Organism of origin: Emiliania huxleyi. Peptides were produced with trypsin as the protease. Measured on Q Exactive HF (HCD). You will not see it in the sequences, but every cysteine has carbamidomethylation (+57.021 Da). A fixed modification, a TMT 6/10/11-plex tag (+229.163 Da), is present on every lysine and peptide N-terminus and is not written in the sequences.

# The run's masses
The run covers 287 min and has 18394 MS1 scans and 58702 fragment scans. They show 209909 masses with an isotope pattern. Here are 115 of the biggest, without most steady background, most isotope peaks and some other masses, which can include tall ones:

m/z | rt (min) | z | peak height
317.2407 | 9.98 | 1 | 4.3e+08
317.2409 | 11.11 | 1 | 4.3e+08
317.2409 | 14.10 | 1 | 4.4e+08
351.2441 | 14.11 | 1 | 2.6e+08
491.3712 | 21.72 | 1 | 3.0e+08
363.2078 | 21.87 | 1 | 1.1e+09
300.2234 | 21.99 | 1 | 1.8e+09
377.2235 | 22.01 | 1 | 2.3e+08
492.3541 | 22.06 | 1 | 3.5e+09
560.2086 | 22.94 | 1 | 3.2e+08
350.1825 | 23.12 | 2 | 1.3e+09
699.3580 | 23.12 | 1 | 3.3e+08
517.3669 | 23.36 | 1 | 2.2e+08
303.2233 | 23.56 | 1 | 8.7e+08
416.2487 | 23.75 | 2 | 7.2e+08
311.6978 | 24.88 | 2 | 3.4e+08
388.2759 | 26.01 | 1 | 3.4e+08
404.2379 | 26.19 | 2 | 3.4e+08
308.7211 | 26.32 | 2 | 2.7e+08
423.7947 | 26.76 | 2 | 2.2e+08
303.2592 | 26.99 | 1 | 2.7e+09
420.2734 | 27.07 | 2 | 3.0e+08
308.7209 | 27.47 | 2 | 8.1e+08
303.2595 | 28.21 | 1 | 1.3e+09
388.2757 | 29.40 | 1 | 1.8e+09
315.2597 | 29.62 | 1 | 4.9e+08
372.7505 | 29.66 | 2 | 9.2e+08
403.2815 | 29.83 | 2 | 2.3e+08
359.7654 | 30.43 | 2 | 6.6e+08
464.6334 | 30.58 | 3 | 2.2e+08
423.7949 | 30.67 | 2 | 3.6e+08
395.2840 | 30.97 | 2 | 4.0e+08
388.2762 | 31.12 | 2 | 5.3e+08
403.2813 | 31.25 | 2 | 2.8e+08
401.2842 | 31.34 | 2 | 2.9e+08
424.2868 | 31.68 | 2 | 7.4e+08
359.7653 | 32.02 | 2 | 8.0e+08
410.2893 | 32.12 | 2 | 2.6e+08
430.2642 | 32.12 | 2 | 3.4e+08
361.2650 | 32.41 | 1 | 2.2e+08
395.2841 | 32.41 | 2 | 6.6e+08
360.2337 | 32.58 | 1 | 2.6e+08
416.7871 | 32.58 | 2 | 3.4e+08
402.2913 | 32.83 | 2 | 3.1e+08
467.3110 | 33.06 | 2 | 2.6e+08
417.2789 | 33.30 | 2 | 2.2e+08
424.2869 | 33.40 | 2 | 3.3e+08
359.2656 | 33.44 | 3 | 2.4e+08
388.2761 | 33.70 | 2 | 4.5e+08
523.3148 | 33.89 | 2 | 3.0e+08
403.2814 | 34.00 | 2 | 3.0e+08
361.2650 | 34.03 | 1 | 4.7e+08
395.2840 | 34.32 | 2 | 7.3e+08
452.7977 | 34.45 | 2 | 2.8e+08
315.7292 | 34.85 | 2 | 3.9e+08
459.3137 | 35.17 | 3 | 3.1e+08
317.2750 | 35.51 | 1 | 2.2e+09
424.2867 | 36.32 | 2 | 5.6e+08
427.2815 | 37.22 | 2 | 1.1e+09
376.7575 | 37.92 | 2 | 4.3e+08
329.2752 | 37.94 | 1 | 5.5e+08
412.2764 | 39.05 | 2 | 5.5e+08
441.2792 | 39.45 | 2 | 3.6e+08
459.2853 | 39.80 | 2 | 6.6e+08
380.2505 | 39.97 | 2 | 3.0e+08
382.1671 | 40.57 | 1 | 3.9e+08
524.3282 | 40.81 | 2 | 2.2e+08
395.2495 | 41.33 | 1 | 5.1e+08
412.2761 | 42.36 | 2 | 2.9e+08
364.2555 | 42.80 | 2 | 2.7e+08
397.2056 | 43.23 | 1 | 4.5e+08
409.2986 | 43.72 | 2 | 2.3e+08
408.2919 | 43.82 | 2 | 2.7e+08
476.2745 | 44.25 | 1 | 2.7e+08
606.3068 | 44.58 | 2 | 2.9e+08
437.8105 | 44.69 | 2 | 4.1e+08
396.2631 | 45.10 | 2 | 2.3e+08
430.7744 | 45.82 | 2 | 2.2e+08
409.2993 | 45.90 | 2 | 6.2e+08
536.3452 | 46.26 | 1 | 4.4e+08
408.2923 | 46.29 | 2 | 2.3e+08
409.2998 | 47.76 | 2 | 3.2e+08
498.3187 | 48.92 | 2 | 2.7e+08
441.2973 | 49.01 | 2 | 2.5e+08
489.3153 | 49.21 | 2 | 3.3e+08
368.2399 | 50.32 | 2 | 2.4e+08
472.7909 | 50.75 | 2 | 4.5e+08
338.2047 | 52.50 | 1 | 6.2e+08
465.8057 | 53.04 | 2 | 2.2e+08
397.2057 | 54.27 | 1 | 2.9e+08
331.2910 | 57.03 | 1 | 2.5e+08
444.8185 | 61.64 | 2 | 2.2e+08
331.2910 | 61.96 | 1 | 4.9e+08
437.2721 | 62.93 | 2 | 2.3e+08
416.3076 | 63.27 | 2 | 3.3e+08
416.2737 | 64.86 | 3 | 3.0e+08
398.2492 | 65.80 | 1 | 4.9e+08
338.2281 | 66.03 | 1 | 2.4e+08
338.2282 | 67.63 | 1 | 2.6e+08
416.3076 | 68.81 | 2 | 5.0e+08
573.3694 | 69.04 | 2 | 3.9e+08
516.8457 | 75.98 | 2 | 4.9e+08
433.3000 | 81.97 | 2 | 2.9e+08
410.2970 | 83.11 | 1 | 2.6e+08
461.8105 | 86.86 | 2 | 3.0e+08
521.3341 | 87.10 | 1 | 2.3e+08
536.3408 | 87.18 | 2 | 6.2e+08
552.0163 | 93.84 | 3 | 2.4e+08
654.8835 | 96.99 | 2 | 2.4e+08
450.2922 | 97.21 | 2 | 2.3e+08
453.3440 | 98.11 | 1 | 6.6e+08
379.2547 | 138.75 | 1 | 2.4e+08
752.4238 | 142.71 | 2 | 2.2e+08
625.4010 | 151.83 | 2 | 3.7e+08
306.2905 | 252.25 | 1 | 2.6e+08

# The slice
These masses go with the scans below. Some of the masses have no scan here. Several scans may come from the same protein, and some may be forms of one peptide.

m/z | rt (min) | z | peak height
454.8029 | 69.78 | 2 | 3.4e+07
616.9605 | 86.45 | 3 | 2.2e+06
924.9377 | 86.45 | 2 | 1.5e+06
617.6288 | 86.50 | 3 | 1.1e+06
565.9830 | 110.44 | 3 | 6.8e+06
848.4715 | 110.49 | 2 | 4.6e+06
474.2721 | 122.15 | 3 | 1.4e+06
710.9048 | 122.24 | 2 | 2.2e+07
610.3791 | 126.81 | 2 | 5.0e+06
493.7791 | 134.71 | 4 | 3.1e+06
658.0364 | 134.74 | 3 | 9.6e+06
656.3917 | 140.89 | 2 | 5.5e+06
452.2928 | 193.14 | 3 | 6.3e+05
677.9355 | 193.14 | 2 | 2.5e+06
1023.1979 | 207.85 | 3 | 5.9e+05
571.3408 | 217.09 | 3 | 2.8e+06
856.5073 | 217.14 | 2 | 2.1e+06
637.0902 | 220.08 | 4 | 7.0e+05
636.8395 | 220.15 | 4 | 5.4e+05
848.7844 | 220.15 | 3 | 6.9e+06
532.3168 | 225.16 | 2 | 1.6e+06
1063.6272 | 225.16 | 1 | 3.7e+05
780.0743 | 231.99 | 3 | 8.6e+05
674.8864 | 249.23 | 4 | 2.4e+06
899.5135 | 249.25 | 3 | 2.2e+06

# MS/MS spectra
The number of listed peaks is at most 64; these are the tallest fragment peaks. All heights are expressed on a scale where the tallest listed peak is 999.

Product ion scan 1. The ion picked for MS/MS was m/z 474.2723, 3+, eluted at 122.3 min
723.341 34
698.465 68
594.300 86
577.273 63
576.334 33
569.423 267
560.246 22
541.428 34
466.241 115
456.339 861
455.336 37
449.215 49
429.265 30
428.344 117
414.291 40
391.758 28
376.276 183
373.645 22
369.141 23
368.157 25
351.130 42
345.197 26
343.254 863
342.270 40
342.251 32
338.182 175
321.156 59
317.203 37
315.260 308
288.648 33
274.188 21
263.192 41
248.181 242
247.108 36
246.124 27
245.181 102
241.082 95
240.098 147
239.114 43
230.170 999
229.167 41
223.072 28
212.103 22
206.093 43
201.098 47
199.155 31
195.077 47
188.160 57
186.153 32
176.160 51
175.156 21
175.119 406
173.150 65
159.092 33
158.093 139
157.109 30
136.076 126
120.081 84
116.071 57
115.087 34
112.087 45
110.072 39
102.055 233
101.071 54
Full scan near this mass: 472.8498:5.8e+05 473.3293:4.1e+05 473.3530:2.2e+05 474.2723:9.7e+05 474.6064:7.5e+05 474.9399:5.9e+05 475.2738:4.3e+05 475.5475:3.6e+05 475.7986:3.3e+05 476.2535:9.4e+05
Fragment assignments:
y1 +R 175.119
y2 +Y 338.182
y3 +Q 466.241
y4 +Q 594.300
y5 +E 723.341
b1 +L 343.254
b2 +L 456.339
b3 +L 569.423
b4 +E 698.465
y1-H2O 157.109
y1-NH3 158.093
y2-NH3 321.156
y3-NH3 449.215
y4-NH3 577.273
a1 315.260
a2 428.344
a3 541.428
imm Q 101.071
imm E 102.055
imm R-NH3 112.087
imm Y 136.076
tag ion 230.170
Interpretation: LLLEEQQYR (prob. 99%)
Source protein: CbbX (cbbx, Q4G379)

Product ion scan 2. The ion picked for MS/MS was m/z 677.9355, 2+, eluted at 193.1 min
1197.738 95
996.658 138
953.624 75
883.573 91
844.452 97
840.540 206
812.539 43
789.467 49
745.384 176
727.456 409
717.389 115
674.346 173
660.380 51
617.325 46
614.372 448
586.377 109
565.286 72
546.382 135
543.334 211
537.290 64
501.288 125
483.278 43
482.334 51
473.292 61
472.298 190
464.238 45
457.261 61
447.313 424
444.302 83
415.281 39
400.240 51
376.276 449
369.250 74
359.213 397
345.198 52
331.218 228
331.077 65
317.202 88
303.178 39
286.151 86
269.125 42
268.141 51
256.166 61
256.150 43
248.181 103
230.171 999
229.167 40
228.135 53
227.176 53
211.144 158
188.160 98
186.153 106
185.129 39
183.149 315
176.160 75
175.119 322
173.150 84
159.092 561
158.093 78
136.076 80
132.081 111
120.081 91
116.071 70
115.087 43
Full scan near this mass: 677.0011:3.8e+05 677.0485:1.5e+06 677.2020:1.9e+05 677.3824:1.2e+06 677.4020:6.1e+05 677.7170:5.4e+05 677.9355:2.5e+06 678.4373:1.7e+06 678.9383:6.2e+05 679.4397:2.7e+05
Fragment assignments:
y1 +R 175.119
y2 +Q 303.178
y7 812.539
y8 +A 883.573
y9 +I 996.658
b1 +E 359.213
b2 +I 472.298
b3 +A 543.334
b4 +A 614.372
b5 +L 727.456
b6 +L 840.540
b7 +L 953.624
y1-NH3 158.093
y2-NH3 286.151
a1 331.218
a2 444.302
a4 586.377
int IAA 256.166
int IAAL 369.250
tag ion 230.171
Interpretation: EIAALLLVQR (prob. 99%)
Source protein: CbbX (cbbx, Q4G379)

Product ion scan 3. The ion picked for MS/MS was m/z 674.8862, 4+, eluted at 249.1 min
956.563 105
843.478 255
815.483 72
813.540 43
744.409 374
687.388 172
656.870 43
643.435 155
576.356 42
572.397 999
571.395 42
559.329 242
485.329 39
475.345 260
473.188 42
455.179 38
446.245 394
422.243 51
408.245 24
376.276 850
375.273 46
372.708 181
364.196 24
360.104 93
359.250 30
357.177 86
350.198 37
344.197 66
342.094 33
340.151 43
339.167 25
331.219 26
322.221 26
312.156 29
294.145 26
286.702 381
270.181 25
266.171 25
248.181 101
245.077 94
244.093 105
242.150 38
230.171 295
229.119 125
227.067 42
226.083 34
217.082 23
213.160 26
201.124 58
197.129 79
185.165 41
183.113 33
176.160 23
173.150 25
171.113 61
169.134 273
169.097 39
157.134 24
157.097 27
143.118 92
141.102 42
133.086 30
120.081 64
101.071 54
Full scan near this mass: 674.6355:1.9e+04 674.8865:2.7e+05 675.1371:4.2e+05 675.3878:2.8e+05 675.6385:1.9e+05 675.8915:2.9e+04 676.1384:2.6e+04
Fragment assignments:
y1 +K 376.276
y2 +V 475.345
y3 +P 572.397
y3²⁺ 286.702
y4 +A 643.435
y4²⁺ 322.221
y6 +GL 813.540
b1 +T 331.219
b2 +D 446.245
b3 +I 559.329
b4 +Q 687.388
b5 +G 744.409
b6 +V 843.478
b7 +I 956.563
y1-NH3 359.250
a6 815.483
int AP-CO 141.102
int GL-CO 143.118
int GV 157.097
int AP 169.097
int PV-CO 169.134
int GL 171.113
int VI-CO 185.165
int PV 197.129
int DI-CO 201.124
int VI 213.160
int DE-CO 217.082
int DE-H2O 227.067
int DI 229.119
int IQ 242.150
int DQ 244.093
int DE 245.077
int GVI 270.181
int DED-H2O 342.094
int DIQ 357.177
int DED 360.104
int LDED 473.188
imm Q 101.071
tag ion 230.171
Interpretation: TDIQGVIDQLDEDLVGLAPVK (prob. 99%)
Source protein: CbbX (cbbx, Q4G379)

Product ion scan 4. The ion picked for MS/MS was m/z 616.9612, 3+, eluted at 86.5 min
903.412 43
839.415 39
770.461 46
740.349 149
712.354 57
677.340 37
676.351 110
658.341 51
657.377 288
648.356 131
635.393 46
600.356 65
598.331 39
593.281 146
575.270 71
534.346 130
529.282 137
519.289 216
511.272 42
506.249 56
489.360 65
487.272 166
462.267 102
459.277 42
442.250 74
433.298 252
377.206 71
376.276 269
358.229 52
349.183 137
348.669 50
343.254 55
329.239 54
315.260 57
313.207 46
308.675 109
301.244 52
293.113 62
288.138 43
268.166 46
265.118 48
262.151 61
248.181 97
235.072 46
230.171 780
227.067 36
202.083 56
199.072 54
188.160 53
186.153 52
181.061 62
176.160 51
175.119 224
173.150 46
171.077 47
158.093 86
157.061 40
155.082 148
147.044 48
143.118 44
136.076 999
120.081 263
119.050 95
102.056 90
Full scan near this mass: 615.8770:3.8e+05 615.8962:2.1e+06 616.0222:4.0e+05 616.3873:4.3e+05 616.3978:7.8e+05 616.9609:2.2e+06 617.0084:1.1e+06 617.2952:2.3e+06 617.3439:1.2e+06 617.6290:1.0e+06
Fragment assignments:
y1 +R 175.119
y2 +S 262.151
y3 +S 349.183
y4 +L 462.267
y5 +G 519.289
y6²⁺ +P 308.675
b1 +M[+15.9949] 377.206
b2 +E 506.249
b3 +S 593.281
b4 +F 740.349
b5 +Y 903.412
y1-NH3 158.093
y6-H2O 598.331
b2-CH4SO 442.250
b3-CH4SO 529.282
b3-H2O 575.270
b4-CH4SO 676.351
b5-CH4SO 839.415
a4 712.354
int PGL 268.166
imm E 102.056
imm F 120.081
imm Y 136.076
tag ion 230.171
Interpretation: M[+15.9949]ESFYESNPGLSSR (prob. 99%)
Source protein: CbbX (cbbx, Q4G379)

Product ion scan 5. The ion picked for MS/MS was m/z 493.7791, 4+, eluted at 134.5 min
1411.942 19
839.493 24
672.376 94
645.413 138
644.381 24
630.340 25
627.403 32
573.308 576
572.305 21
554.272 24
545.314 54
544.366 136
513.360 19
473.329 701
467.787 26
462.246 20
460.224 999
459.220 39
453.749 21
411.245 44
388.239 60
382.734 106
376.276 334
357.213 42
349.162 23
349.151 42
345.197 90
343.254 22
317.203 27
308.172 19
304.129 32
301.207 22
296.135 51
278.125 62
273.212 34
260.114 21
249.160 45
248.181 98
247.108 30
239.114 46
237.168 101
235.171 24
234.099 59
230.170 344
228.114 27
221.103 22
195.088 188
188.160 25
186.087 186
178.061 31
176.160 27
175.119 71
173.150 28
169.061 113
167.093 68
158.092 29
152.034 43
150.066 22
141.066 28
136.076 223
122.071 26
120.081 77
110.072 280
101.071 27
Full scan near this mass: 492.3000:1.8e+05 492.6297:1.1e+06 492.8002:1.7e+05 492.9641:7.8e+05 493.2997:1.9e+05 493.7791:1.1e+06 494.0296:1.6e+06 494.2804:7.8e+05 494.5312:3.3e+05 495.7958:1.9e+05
Fragment assignments:
y1 +K 376.276
y2 +P 473.329
y2²⁺ 237.168
y3 +A 544.366
y4 +T 645.413
y6 +GH 839.493
b1 +D 345.197
b2 +D 460.224
b3 +L 573.308
b4 +V 672.376
y4-H2O 627.403
y5-H2O²⁺ 382.734
y6-H2O²⁺ 411.245
y7-H2O²⁺ 467.787
a1 317.203
a3 545.314
a4 644.381
int GQ-CO 158.092
int GH-CO 167.093
int GQ 186.087
int GH 195.088
int HT-H2O 221.103
int HT 239.114
int GHT-H2O 278.125
int GHT 296.135
int IGH 308.172
int GQY 349.151
imm Q 101.071
imm H 110.072
imm Y 136.076
tag ion 230.170
Interpretation: DDLVGQYIGHTAPK (prob. 99%)
Source protein: CbbX (cbbx, Q4G379)

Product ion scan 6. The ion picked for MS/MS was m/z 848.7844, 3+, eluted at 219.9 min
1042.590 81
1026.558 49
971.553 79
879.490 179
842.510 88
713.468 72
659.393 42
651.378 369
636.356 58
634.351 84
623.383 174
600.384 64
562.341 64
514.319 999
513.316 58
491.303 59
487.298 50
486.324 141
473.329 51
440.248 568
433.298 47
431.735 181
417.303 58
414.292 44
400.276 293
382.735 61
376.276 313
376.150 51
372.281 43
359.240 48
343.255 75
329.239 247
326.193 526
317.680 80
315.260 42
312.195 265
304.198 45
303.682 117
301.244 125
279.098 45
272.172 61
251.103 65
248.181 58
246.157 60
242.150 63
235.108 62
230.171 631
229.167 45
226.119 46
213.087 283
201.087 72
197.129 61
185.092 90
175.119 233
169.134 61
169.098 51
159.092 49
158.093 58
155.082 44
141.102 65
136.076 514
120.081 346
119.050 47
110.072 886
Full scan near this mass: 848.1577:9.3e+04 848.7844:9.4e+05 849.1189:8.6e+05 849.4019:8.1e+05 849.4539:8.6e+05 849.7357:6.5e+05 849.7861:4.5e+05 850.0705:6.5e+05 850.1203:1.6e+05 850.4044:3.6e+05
Fragment assignments:
y1 +R 175.119
y2 +A 246.157
y3 +I 359.240
y4 +Q 487.298
y5 +L 600.384
y6 +L 713.468
y7 +E 842.510
y8 +E 971.553
y9 +A 1042.590
b1 +V 329.239
b2 +A 400.276
b3 +N 514.319
b4 +H 651.378
b4²⁺ 326.193
b5²⁺ +I 382.735
b6 +D 879.490
b6²⁺ 440.248
b7 +F 1026.558
y1-NH3 158.093
b4-NH3 634.351
b4-NH3²⁺ 317.680
b6-NH3²⁺ 431.735
a1 301.244
a2 372.281
a3 486.324
a4 623.383
int PD-CO 185.092
int AE 201.087
int PD 213.087
int LQ 242.150
int DY-CO 251.103
int DY 279.098
int PDY 376.150
imm H 110.072
imm F 120.081
imm Y 136.076
tag ion 230.171
Interpretation: VANHIDFPDYTAEELLQIAR (prob. 99%)
Source protein: CbbX (cbbx, Q4G379)

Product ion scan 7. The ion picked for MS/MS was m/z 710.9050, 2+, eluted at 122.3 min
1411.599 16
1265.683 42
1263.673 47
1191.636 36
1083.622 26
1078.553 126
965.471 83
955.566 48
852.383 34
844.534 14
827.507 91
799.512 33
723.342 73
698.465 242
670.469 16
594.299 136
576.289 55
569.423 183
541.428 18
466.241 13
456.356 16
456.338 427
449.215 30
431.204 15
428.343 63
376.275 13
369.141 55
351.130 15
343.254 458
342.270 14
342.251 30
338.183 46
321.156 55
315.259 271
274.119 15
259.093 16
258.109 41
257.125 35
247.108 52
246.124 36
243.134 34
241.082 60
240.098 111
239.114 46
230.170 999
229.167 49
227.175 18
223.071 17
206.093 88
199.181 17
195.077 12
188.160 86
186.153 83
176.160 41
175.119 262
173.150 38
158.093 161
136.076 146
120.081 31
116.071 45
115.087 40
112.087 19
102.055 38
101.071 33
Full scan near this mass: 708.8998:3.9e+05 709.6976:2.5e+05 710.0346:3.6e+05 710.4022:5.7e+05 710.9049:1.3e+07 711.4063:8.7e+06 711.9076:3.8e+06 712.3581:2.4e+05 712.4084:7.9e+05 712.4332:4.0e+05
Same neutral mass as scan 1, in a different charge state and at about the same time. Recurring here: that scan's b2, b3, b4, y1, y2, y3, y4 and y5.
Fragment assignments:
y1 +R 175.119
y2 +Y 338.183
y3 +Q 466.241
y4 +Q 594.299
y5 +E 723.342
y6 +E 852.383
y7 +L 965.471
y8 +L 1078.553
b1 +L 343.254
b2 +L 456.338
b3 +L 569.423
b4 +E 698.465
b5 +E 827.507
b6 +Q 955.566
b7 +Q 1083.622
y1-NH3 158.093
y2-NH3 321.156
y3-NH3 449.215
y4-H2O 576.289
a1 315.259
a2 428.343
a3 541.428
a4 670.469
a5 799.512
int LL-CO 199.181
int LL 227.175
int EQ-H2O 240.098
int EE-H2O 241.082
int LE 243.134
int QQ 257.125
int EQ 258.109
int EE 259.093
imm Q 101.071
imm E 102.055
imm R-NH3 112.087
imm Y 136.076
tag ion 230.170
Interpretation: LLLEEQQYR (prob. 99%)
Source protein: CbbX (cbbx, Q4G379)

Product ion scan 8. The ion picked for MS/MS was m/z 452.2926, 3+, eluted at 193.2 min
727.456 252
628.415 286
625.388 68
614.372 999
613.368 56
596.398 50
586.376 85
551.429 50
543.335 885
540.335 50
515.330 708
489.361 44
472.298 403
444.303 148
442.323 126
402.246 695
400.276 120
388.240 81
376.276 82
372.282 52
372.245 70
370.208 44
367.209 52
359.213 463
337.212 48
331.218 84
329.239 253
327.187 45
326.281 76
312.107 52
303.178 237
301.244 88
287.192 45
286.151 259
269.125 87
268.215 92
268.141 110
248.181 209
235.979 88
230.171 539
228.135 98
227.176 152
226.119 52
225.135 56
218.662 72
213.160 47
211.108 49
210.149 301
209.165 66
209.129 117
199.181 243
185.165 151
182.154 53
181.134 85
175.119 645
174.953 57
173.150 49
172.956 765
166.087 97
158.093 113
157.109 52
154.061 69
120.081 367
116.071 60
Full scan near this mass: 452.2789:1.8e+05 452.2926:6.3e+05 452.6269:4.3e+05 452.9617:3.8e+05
The same neutral mass as scan 2, in a different charge state and at about the same time. Shared peaks include that scan's b1, b2, b3, b4, b5, y1 and y2.
Fragment assignments:
y1 +R 175.119
y2 +Q 303.178
y3 +V 402.246
y4 +L 515.330
y5 +L 628.415
b1 +E 359.213
b2 +I 472.298
b3 +A 543.335
b4 +A 614.372
b5 +L 727.456
y1-H2O 157.109
y1-NH3 158.093
y2-NH3 286.151
a1 331.218
a2 444.303
a4 586.376
int LV-CO 185.165
int LL-CO 199.181
int LV 213.160
int LL 227.176
int VQ 228.135
tag ion 230.171
Interpretation: EIAALLLVQR (prob. 99%)
Source protein: CbbX (cbbx, Q4G379)

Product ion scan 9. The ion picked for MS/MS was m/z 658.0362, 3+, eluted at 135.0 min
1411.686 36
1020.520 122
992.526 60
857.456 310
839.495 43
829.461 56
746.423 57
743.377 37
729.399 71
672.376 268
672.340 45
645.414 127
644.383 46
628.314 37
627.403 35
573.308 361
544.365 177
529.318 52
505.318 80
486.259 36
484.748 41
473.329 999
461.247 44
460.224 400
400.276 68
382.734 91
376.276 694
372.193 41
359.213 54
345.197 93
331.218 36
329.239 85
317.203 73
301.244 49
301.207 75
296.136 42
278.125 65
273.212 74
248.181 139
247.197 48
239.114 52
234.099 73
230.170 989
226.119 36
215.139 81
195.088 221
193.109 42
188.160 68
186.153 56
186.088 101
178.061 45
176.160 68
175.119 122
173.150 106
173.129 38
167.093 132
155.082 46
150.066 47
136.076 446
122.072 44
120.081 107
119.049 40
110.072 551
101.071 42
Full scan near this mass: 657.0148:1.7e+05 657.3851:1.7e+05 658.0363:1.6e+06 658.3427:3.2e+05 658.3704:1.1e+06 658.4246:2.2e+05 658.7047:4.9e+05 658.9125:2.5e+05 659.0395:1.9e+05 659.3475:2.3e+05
The same neutral mass as scan 5, at another charge and at about the same time. Shared peaks include that scan's b2, b3, b4, y1, y2, y3, y4 and y6.
Fragment assignments:
y1 +K 376.276
y2 +P 473.329
y3 +A 544.365
y4 +T 645.414
y6 +GH 839.495
b1 +D 345.197
b2 +D 460.224
b3 +L 573.308
b4 +V 672.376
b5 +G 729.399
b6 +Q 857.456
b7 +Y 1020.520
y4-H2O 627.403
y5-H2O²⁺ 382.734
a1 317.203
a4 644.383
a6 829.461
a7 992.526
int GH-CO 167.093
int GQ 186.088
int GH 195.088
int HT 239.114
int GHT-H2O 278.125
int GHT 296.136
imm Q 101.071
imm H 110.072
imm Y 136.076
tag ion 230.170
Interpretation: DDLVGQYIGHTAPK (prob. 99%)
Source protein: CbbX (cbbx, Q4G379)

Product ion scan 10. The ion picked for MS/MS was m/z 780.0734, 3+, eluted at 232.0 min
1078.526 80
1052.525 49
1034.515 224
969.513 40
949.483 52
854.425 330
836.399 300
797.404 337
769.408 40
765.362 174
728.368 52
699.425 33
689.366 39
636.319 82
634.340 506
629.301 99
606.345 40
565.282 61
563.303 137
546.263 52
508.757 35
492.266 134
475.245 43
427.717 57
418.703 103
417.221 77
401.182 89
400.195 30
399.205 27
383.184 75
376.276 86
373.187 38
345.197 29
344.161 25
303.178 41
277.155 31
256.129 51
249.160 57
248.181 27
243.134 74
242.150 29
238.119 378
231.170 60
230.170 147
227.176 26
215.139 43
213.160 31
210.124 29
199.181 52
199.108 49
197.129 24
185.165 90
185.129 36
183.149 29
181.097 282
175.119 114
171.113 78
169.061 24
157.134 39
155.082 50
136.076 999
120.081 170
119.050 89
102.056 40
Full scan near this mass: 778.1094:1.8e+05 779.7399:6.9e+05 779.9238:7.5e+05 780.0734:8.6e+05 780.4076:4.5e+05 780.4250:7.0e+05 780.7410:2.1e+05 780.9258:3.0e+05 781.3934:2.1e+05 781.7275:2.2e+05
Fragment assignments:
y1 +R 175.119
y2 +Q 303.178
y3 +N 417.221
y4 +E 546.263
b1 +D 345.197
b3 +YG 565.282
b4 +A 636.319
b5 +E 765.362
b6 +A 836.399
b7 +I 949.483
b8 +E 1078.526
y3-NH3 400.195
y5-CH4SO 629.301
y6-CH4SO 728.368
y8-CH4SO 969.513
imm E 102.056
imm Y 136.076
tag ion 230.170
Interpretation: DYGAEAIEILLQVM[+15.9949]ENQR isolated at M+1 (prob. 99%)
Source protein: CbbX (cbbx, Q4G379)

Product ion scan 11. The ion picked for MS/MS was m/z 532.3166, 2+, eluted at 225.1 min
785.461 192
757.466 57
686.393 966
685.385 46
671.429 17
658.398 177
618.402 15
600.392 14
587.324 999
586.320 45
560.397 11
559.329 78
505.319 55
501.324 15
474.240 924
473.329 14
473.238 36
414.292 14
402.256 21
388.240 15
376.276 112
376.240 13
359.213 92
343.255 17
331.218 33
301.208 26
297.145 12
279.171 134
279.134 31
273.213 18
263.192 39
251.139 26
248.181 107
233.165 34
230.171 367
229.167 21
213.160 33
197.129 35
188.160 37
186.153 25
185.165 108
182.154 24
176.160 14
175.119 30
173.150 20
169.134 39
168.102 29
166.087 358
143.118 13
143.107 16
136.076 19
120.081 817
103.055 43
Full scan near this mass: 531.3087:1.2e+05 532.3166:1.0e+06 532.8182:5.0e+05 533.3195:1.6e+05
Fragment assignments:
y1 +F 166.087
y2 +I 279.171
b1 +E 359.213
b2 +D 474.240
b3 +L 587.324
b4 +V 686.393
b5 +V 785.461
a1 331.218
a3 559.329
a4 658.398
a5 757.466
int LV-CO 185.165
int LV 213.160
imm F 120.081
tag ion 230.171
Interpretation: EDLVVIF (prob. 95%)
Source protein: CbbX (cbbx, Q4G379)

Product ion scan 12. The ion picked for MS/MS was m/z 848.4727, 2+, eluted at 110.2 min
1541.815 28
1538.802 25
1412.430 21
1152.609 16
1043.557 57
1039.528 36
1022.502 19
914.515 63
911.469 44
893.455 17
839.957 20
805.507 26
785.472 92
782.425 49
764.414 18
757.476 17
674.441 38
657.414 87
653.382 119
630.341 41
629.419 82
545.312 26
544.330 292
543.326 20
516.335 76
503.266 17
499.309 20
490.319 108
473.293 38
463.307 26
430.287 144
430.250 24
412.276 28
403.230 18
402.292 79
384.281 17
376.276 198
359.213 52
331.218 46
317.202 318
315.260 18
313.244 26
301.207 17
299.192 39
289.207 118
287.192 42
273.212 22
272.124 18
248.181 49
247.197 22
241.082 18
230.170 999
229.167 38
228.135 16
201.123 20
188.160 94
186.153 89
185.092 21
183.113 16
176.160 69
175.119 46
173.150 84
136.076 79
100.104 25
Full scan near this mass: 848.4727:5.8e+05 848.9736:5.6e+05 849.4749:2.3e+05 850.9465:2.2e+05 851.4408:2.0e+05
Fragment assignments:
y1 +K 376.276
y2 +N 490.319
y3 +Y 653.382
y4 +E 782.425
y5 +E 911.469
y6 +Q 1039.528
y7 +L 1152.609
b1 +S 317.202
b2 +L 430.287
b3 +N 544.330
b4 +L 657.414
b5 +Q 785.472
b6 +E 914.515
b7 +E 1043.557
y2-NH3 473.293
y4-H2O 764.414
y5-H2O 893.455
y6-NH3 1022.502
b2-H2O 412.276
a1 289.207
a2 402.292
a3 516.335
a4 629.419
a5 757.476
parent-NH3²⁺ 839.957
int LN 228.135
imm Y 136.076
tag ion 230.170
Interpretation: SLNLQEEYNK (prob. 99%)
Source protein: CbbX (cbbx, Q4G379)

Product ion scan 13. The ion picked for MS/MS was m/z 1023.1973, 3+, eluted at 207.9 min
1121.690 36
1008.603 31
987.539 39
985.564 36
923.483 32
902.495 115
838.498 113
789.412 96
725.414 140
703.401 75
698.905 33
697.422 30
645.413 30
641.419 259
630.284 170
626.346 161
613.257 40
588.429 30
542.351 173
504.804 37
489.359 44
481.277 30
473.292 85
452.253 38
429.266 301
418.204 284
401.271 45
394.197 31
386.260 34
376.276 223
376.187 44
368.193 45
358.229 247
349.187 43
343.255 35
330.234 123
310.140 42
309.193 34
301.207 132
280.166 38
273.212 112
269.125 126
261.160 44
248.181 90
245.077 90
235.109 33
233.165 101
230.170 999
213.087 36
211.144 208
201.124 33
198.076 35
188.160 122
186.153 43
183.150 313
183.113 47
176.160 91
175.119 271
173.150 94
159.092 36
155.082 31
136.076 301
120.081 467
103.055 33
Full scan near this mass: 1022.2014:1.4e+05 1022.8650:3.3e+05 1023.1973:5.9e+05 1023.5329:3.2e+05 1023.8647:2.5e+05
Fragment assignments:
y1 +R 175.119
y3 +NE 418.204
y5 +PD 630.284
y6 +K 987.539
b1 +Q 358.229
b2 +A 429.266
b6 789.412
b7 +L 902.495
y5-NH3 613.257
b5-CH4SO 626.346
b6-CH4SO 725.414
b7-CH4SO 838.498
b8-CH4SO 985.564
a1 330.234
a2 401.271
int FID 376.187
imm F 120.081
imm Y 136.076
tag ion 230.170
Interpretation: QAM[+15.9949]GGVLFIDEAYYLYKPDNER isolated at M+1 (prob. 90%)
Source protein: CbbX (cbbx, Q4G379)

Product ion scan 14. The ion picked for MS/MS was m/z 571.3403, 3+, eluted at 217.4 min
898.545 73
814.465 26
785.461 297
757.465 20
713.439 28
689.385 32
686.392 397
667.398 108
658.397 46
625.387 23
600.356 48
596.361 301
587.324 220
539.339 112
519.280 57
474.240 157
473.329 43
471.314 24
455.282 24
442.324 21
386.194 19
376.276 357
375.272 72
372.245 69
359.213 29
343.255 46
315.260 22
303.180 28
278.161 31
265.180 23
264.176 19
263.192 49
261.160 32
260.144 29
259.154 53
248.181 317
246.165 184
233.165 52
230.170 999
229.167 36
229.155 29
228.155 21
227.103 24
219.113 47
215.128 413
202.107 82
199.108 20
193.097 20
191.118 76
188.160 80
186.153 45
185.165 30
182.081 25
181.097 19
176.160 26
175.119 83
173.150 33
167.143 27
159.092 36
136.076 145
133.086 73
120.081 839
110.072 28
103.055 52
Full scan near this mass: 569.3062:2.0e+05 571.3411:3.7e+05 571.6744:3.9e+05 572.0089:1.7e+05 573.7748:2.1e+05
Compared with scan 11, this peptide measures about 648.38 Da heavier. The peaks in common include that scan's b1, b2, b3, b4 and b5. Shifted by that mass: that scan's y1 to 814.465 (y5 here).
Fragment assignments:
y1 +K 376.276
y2 +Y 539.339
y3 +G 596.361
y4 +A 667.398
y5 +F 814.465
b1 +E 359.213
b2 +D 474.240
b3 +L 587.324
b4 +V 686.392
b5 +V 785.461
b6 +I 898.545
a4 658.397
a5 757.465
int FA-CO 191.118
int FA 219.113
int IF-CO 233.165
int IF 261.160
imm F 120.081
imm Y 136.076
tag ion 230.170
Interpretation: EDLVVIFAGYK (prob. 99%)
Source protein: CbbX (cbbx, Q4G379)

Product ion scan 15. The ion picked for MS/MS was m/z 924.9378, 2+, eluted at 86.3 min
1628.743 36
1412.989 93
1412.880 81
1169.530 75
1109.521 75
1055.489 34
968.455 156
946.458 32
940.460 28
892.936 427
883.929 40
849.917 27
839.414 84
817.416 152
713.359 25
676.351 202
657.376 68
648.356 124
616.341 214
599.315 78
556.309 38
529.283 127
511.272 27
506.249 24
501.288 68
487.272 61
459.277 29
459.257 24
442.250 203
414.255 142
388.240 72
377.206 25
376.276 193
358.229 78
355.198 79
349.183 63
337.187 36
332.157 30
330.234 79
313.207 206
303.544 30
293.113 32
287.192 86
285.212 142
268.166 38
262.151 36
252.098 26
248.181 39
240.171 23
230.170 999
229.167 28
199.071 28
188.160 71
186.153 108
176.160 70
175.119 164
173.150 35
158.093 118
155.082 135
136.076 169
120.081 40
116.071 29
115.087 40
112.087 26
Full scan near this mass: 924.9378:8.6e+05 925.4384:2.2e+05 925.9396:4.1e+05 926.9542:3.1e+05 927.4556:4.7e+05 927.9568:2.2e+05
Same neutral mass as scan 4, at another charge and at about the same time. The peaks in common include scan 4's b1, b2, y1, y2 and y3.
Fragment assignments:
y1 +R 175.119
y2 +S 262.151
y3 +S 349.183
y6 +PGL 616.341
y8 +SN 817.416
y9 +E 946.458
y10 +Y 1109.521
b1 +M[+15.9949] 377.206
b2 +E 506.249
y1-NH3 158.093
y3-NH3 332.157
y6-NH3 599.315
y7-NH3 713.359
b2-CH4SO 442.250
b3-CH4SO 529.283
b4-CH4SO 676.351
b5-CH4SO 839.414
b6-CH4SO 968.455
b7-CH4SO 1055.489
b8-CH4SO 1169.530
parent-CH4SO²⁺ 892.936
int PGL 268.166
int PGLS 355.198
imm R-NH3 112.087
imm F 120.081
imm Y 136.076
tag ion 230.170
Interpretation: M[+15.9949]ESFYESNPGLSSR (prob. 99%)
Source protein: CbbX (cbbx, Q4G379)

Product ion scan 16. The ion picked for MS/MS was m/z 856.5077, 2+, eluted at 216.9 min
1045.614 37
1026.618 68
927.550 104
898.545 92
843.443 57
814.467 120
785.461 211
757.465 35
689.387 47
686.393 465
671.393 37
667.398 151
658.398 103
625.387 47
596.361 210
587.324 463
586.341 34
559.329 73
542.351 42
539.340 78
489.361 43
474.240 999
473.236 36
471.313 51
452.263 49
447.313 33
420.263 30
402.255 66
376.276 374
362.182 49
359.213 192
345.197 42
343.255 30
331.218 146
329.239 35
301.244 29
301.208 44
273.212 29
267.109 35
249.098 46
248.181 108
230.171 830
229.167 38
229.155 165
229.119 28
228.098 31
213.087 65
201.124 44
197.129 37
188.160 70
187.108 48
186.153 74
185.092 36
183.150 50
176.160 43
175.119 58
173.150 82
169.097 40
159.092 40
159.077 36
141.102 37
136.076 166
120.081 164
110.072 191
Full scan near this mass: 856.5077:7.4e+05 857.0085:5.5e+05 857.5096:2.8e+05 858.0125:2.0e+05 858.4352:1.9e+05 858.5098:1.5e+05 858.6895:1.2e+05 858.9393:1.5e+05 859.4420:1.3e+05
The same neutral mass as scan 14, in a different charge state and at about the same time. Shared peaks include that scan's b4, b5, b6, y1, y2, y3, y4 and y5.
Fragment assignments:
y1 +K 376.276
y2 +Y 539.340
y3 +G 596.361
y4 +A 667.398
y5 +F 814.467
y6 +I 927.550
y7 +V 1026.618
b1 +E 359.213
b2 +D 474.240
b3 +L 587.324
b4 +V 686.393
b5 +V 785.461
b6 +I 898.545
b7 +F 1045.614
a1 331.218
a3 559.329
a4 658.398
a5 757.465
int DL-CO 201.124
int DL 229.119
imm F 120.081
imm Y 136.076
tag ion 230.171
Interpretation: EDLVVIFAGYK (prob. 99%)
Source protein: CbbX (cbbx, Q4G379)

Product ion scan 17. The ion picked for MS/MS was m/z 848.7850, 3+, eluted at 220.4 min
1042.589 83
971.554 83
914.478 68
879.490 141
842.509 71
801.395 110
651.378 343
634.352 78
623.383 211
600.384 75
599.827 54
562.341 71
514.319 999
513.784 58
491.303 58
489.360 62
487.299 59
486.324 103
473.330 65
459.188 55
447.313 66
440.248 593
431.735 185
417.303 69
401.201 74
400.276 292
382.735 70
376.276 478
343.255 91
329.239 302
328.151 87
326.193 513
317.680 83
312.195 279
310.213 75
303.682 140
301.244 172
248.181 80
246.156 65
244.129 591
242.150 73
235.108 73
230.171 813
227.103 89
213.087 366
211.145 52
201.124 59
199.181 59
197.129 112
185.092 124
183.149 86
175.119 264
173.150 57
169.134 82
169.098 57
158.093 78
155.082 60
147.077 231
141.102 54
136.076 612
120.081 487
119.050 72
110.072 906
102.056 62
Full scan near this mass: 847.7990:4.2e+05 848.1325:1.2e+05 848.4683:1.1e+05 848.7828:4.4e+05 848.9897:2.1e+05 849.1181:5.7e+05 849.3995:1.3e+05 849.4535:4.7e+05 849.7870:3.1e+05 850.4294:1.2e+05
Same precursor as scan 6. The peaks in common include scan 6's b6²⁺, y1, y2, y4, y5, y7, y8 and y9.
Fragment assignments:
y1 +R 175.119
y2 +A 246.156
y4 +QI 487.299
y5 +L 600.384
y7 +EL 842.509
y8 +E 971.554
y9 +A 1042.589
b1 +V 329.239
b2 +A 400.276
b3 +N 514.319
b4 +H 651.378
b4²⁺ 326.193
b5²⁺ +I 382.735
b6 +D 879.490
b6²⁺ 440.248
b7²⁺ +F 513.784
y1-NH3 158.093
b4-NH3 634.352
b4-NH3²⁺ 317.680
b6-NH3²⁺ 431.735
a1 301.244
a3 486.324
a4 623.383
int PD-CO 185.092
int PD 213.087
int LQ 242.150
imm E 102.056
imm H 110.072
imm F 120.081
imm Y 136.076
tag ion 230.171
Interpretation: VANHIDFPDYTAEELLQIAR (prob. 99%)
Source protein: CbbX (cbbx, Q4G379)

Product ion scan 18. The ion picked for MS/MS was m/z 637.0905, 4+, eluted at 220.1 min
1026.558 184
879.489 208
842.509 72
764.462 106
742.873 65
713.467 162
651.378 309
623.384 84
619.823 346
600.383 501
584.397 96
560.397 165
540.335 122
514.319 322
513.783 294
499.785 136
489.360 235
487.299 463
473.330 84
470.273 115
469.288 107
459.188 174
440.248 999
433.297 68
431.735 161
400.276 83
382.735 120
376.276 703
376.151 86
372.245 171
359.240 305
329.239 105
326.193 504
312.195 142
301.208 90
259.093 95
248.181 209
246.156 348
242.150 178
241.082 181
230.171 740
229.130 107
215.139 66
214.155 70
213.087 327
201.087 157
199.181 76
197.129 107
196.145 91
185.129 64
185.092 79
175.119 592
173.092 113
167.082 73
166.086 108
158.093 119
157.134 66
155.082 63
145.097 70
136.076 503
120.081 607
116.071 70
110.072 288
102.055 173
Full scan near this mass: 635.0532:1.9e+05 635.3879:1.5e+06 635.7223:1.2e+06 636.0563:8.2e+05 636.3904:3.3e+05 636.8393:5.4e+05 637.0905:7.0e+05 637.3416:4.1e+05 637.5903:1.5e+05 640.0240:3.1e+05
Fragment assignments:
y1 +R 175.119
y2 +A 246.156
y3 +I 359.240
y4 +Q 487.299
y5 +L 600.383
y6 +L 713.467
y7 +E 842.509
b1 +V 329.239
b2 +A 400.276
b3 +N 514.319
b4 +H 651.378
b4²⁺ 326.193
b5 +I 764.462
b5²⁺ 382.735
b6 +D 879.489
b6²⁺ 440.248
b7 +F 1026.558
b7²⁺ 513.783
b9²⁺ +PD 619.823
y1-NH3 158.093
y2-NH3 229.130
y4-H2O 469.288
y4-NH3 470.273
b6-NH3²⁺ 431.735
b11-H2O²⁺ 742.873
a4 623.384
int TA-CO 145.097
int TA-H2O 155.082
int IA-CO 157.134
int TA 173.092
int PD-CO 185.092
int IA 185.129
int AE 201.087
int PD 213.087
int LQ-CO 214.155
int EE-H2O 241.082
int LQ 242.150
int EE 259.093
int PDY 376.151
imm E 102.055
imm H 110.072
imm F 120.081
imm Y 136.076
tag ion 230.171
Interpretation: VANHIDFPDYTAEELLQIAR isolated at M+1 (prob. 99%)
Source protein: CbbX (cbbx, Q4G379)

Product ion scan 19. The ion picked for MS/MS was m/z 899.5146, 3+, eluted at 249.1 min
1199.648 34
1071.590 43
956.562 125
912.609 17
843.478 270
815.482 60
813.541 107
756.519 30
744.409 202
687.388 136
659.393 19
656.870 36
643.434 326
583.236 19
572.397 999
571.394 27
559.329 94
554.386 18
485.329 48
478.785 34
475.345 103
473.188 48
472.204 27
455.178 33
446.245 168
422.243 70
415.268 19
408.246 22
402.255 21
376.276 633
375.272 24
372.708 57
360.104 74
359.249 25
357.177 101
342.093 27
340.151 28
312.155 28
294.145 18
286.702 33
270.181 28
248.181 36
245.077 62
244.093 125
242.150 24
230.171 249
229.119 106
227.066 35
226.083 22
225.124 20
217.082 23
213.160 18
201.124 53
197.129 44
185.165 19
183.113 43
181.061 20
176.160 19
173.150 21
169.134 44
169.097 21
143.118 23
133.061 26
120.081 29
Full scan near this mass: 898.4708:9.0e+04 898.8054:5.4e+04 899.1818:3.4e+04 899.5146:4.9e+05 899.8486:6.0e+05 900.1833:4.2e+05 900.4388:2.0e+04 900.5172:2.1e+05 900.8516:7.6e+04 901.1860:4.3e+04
Same neutral mass as scan 3, at another charge and at about the same time. The peaks in common include scan 3's b6, b7, y1, y2, y3, y3²⁺, y4 and y6.
Fragment assignments:
y1 +K 376.276
y2 +V 475.345
y3 +P 572.397
y3²⁺ 286.702
y4 +A 643.434
y5 +L 756.519
y6 +G 813.541
y7 +V 912.609
b2 +TD 446.245
b3 +I 559.329
b4 +Q 687.388
b5 +G 744.409
b6 +V 843.478
b7 +I 956.562
b8 +D 1071.590
b9 +Q 1199.648
y1-NH3 359.249
y3-H2O 554.386
a4 659.393
a6 815.482
int AP 169.097
int PV-CO 169.134
int VI-CO 185.165
int PV 197.129
int DI-CO 201.124
int VI 213.160
int DE-CO 217.082
int DE-H2O 227.066
int DI 229.119
int IQ 242.150
int DQ 244.093
int DE 245.077
int GVI 270.181
int DED-H2O 342.093
int DIQ 357.177
int DED 360.104
int DQLD 472.204
int LDED 473.188
tag ion 230.171
Interpretation: TDIQGVIDQLDEDLVGLAPVK (prob. 99%)
Source protein: CbbX (cbbx, Q4G379)

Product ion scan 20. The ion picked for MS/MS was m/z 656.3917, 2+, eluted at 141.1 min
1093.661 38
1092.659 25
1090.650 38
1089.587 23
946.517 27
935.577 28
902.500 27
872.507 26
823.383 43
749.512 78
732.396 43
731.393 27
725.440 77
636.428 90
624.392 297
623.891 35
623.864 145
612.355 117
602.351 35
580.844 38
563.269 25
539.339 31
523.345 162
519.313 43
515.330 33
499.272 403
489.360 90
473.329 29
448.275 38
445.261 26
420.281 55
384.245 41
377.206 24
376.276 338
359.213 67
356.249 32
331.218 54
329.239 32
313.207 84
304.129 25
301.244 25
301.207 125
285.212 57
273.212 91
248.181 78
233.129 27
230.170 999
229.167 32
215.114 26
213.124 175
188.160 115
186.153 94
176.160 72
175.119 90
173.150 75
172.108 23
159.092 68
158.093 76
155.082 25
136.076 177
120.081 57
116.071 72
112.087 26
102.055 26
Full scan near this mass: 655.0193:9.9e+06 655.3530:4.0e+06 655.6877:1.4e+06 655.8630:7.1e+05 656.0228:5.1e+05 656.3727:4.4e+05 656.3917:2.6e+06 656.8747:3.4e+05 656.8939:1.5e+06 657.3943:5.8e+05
Fragment assignments:
y1 +K 376.276
y2 +F 523.345
y3 +L 636.428
y4 +I 749.512
y6 +AD 935.577
b1 +M[+15.9949] 377.206
b3 +AD 563.269
b2-CH4SO 384.245
b3-CH4SO 499.272
b4-CH4SO 612.355
b5-CH4SO 725.440
b6-CH4SO 872.507
parent-CH4SO²⁺ 624.392
imm F 120.081
tag ion 230.170
Interpretation: M[+15.9949]ADILFK (prob. 90%)
Source protein: CbbX (cbbx, Q4G379)

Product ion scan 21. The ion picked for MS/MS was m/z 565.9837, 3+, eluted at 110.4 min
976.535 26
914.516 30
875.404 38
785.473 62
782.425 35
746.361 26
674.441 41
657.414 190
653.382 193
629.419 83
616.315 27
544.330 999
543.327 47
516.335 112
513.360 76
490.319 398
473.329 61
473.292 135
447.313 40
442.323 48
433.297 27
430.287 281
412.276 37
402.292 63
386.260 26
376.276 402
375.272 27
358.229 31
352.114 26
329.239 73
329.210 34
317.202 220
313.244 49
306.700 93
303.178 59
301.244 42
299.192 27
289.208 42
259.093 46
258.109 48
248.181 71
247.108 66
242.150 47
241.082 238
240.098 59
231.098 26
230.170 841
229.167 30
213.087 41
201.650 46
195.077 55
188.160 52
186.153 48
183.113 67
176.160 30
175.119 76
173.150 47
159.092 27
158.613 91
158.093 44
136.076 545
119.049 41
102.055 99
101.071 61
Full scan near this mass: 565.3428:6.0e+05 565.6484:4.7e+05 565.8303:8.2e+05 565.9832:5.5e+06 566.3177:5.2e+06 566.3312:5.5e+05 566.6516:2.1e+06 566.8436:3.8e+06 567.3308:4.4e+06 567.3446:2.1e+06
The same neutral mass as scan 12, at another charge and at about the same time. The peaks in common include that scan's b3, b4, b5, b6, y1, y2, y3 and y4.
Fragment assignments:
y1 +K 376.276
y2 +N 490.319
y3 +Y 653.382
y4 +E 782.425
b1 +S 317.202
b2 +L 430.287
b3 +N 544.330
b4 +L 657.414
b5 +Q 785.473
b6 +E 914.516
y2-NH3 473.292
b2-H2O 412.276
a1 289.208
a2 402.292
a3 516.335
a4 629.419
int EE-CO 231.098
int QE-H2O 240.098
int EE-H2O 241.082
int LQ 242.150
int QE 258.109
int EE 259.093
imm Q 101.071
imm E 102.055
imm Y 136.076
tag ion 230.170
Interpretation: SLNLQEEYNK (prob. 99%)
Source protein: CbbX (cbbx, Q4G379)

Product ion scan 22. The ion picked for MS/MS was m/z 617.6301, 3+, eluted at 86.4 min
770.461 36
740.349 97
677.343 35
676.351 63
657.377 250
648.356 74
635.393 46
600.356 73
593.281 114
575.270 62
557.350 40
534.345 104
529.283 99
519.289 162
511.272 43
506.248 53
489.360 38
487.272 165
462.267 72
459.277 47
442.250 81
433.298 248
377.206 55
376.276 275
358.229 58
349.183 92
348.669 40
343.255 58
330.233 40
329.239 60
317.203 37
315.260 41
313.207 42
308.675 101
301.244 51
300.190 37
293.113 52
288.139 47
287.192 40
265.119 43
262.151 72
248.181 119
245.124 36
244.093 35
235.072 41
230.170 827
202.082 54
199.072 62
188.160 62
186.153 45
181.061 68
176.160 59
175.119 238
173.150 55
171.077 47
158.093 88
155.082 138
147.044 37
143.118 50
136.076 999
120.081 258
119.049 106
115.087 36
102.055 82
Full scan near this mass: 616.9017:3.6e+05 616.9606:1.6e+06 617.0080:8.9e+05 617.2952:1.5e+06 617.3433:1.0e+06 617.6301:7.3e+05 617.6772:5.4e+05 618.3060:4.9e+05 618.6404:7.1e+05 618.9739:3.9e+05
Fragment assignments:
y1 +R 175.119
y2 +S 262.151
y3 +S 349.183
y4 +L 462.267
y5 +G 519.289
y6²⁺ +P 308.675
b1 +M[+15.9949] 377.206
b2 +E 506.248
b3 +S 593.281
b4 +F 740.349
y1-NH3 158.093
y2-NH3 245.124
b2-CH4SO 442.250
b3-CH4SO 529.283
b3-H2O 575.270
b4-CH4SO 676.351
imm E 102.055
imm F 120.081
imm Y 136.076
tag ion 230.170
Interpretation: M[+15.9949]ESFYESNPGLSSR isolated at M+2 (prob. 99%)
Source protein: CbbX (cbbx, Q4G379)

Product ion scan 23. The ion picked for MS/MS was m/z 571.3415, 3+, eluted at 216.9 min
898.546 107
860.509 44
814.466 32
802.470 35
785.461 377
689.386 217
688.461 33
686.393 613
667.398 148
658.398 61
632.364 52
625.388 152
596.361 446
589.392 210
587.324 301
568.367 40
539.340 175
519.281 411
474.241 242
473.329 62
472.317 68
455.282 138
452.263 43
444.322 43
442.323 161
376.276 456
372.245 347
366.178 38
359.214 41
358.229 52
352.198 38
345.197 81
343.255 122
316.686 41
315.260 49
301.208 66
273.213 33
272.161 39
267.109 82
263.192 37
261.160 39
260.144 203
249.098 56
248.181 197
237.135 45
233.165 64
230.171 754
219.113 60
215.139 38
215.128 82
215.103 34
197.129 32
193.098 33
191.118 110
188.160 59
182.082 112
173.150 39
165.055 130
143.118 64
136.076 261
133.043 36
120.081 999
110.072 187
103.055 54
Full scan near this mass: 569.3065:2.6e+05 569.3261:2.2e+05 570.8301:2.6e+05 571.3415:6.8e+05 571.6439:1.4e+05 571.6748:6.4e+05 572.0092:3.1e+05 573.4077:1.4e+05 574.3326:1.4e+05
Same neutral mass as scan 16, in a different charge state and at about the same time. Recurring here: that scan's b4, b5, b6, y1, y2, y3, y4 and y5.
Fragment assignments:
y1 +K 376.276
y2 +Y 539.340
y3 +G 596.361
y4 +A 667.398
y5 +F 814.466
b1 +E 359.214
b2 +D 474.241
b3 +L 587.324
b4 +V 686.393
b5 +V 785.461
b6 +I 898.546
a4 658.398
int FA-CO 191.118
int FA 219.113
int IF-CO 233.165
int IF 261.160
imm F 120.081
imm Y 136.076
tag ion 230.171
Interpretation: EDLVVIFAGYK (prob. 99%)
Source protein: CbbX (cbbx, Q4G379)

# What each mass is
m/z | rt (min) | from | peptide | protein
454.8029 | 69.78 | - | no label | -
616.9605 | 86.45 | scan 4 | M[+15.9949]ESFYESNPGLSSR | cbbx
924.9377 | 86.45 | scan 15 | M[+15.9949]ESFYESNPGLSSR | cbbx
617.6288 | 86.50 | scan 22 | M[+15.9949]ESFYESNPGLSSR isolated at M+2 | cbbx
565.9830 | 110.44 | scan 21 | SLNLQEEYNK | cbbx
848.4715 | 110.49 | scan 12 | SLNLQEEYNK | cbbx
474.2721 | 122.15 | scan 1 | LLLEEQQYR | cbbx
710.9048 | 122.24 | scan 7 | LLLEEQQYR | cbbx
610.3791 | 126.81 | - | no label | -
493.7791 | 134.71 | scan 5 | DDLVGQYIGHTAPK | cbbx
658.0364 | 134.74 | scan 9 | DDLVGQYIGHTAPK | cbbx
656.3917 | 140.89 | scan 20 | M[+15.9949]ADILFK | cbbx
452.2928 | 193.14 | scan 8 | EIAALLLVQR | cbbx
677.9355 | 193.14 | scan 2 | EIAALLLVQR | cbbx
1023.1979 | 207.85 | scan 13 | QAM[+15.9949]GGVLFIDEAYYLYKPDNER isolated at M+1 | cbbx
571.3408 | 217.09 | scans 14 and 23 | EDLVVIFAGYK | cbbx
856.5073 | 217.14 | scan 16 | EDLVVIFAGYK | cbbx
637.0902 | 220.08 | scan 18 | VANHIDFPDYTAEELLQIAR isolated at M+1 | cbbx
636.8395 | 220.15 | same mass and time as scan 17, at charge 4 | VANHIDFPDYTAEELLQIAR | cbbx
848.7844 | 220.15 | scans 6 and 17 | VANHIDFPDYTAEELLQIAR | cbbx
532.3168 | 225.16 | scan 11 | EDLVVIF | cbbx
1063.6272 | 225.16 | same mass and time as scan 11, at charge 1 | EDLVVIF | cbbx
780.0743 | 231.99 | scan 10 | DYGAEAIEILLQVM[+15.9949]ENQR isolated at M+1 | cbbx
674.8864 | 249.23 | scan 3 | TDIQGVIDQLDEDLVGLAPVK | cbbx
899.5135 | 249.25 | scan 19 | TDIQGVIDQLDEDLVGLAPVK | cbbx

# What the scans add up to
- Scans 1, 2, 3, 4, 5, 6, 7, 8, 9, 10, 11, 12, 13, 14, 15, 16, 17, 18, 19, 20, 21, 22 and 23: 12 peptides of CbbX (cbbx, Q4G379). These scans cover residues 2-32, 37-46, 81-87, 102-115, 122-172 and 175-217 of its 290 residues.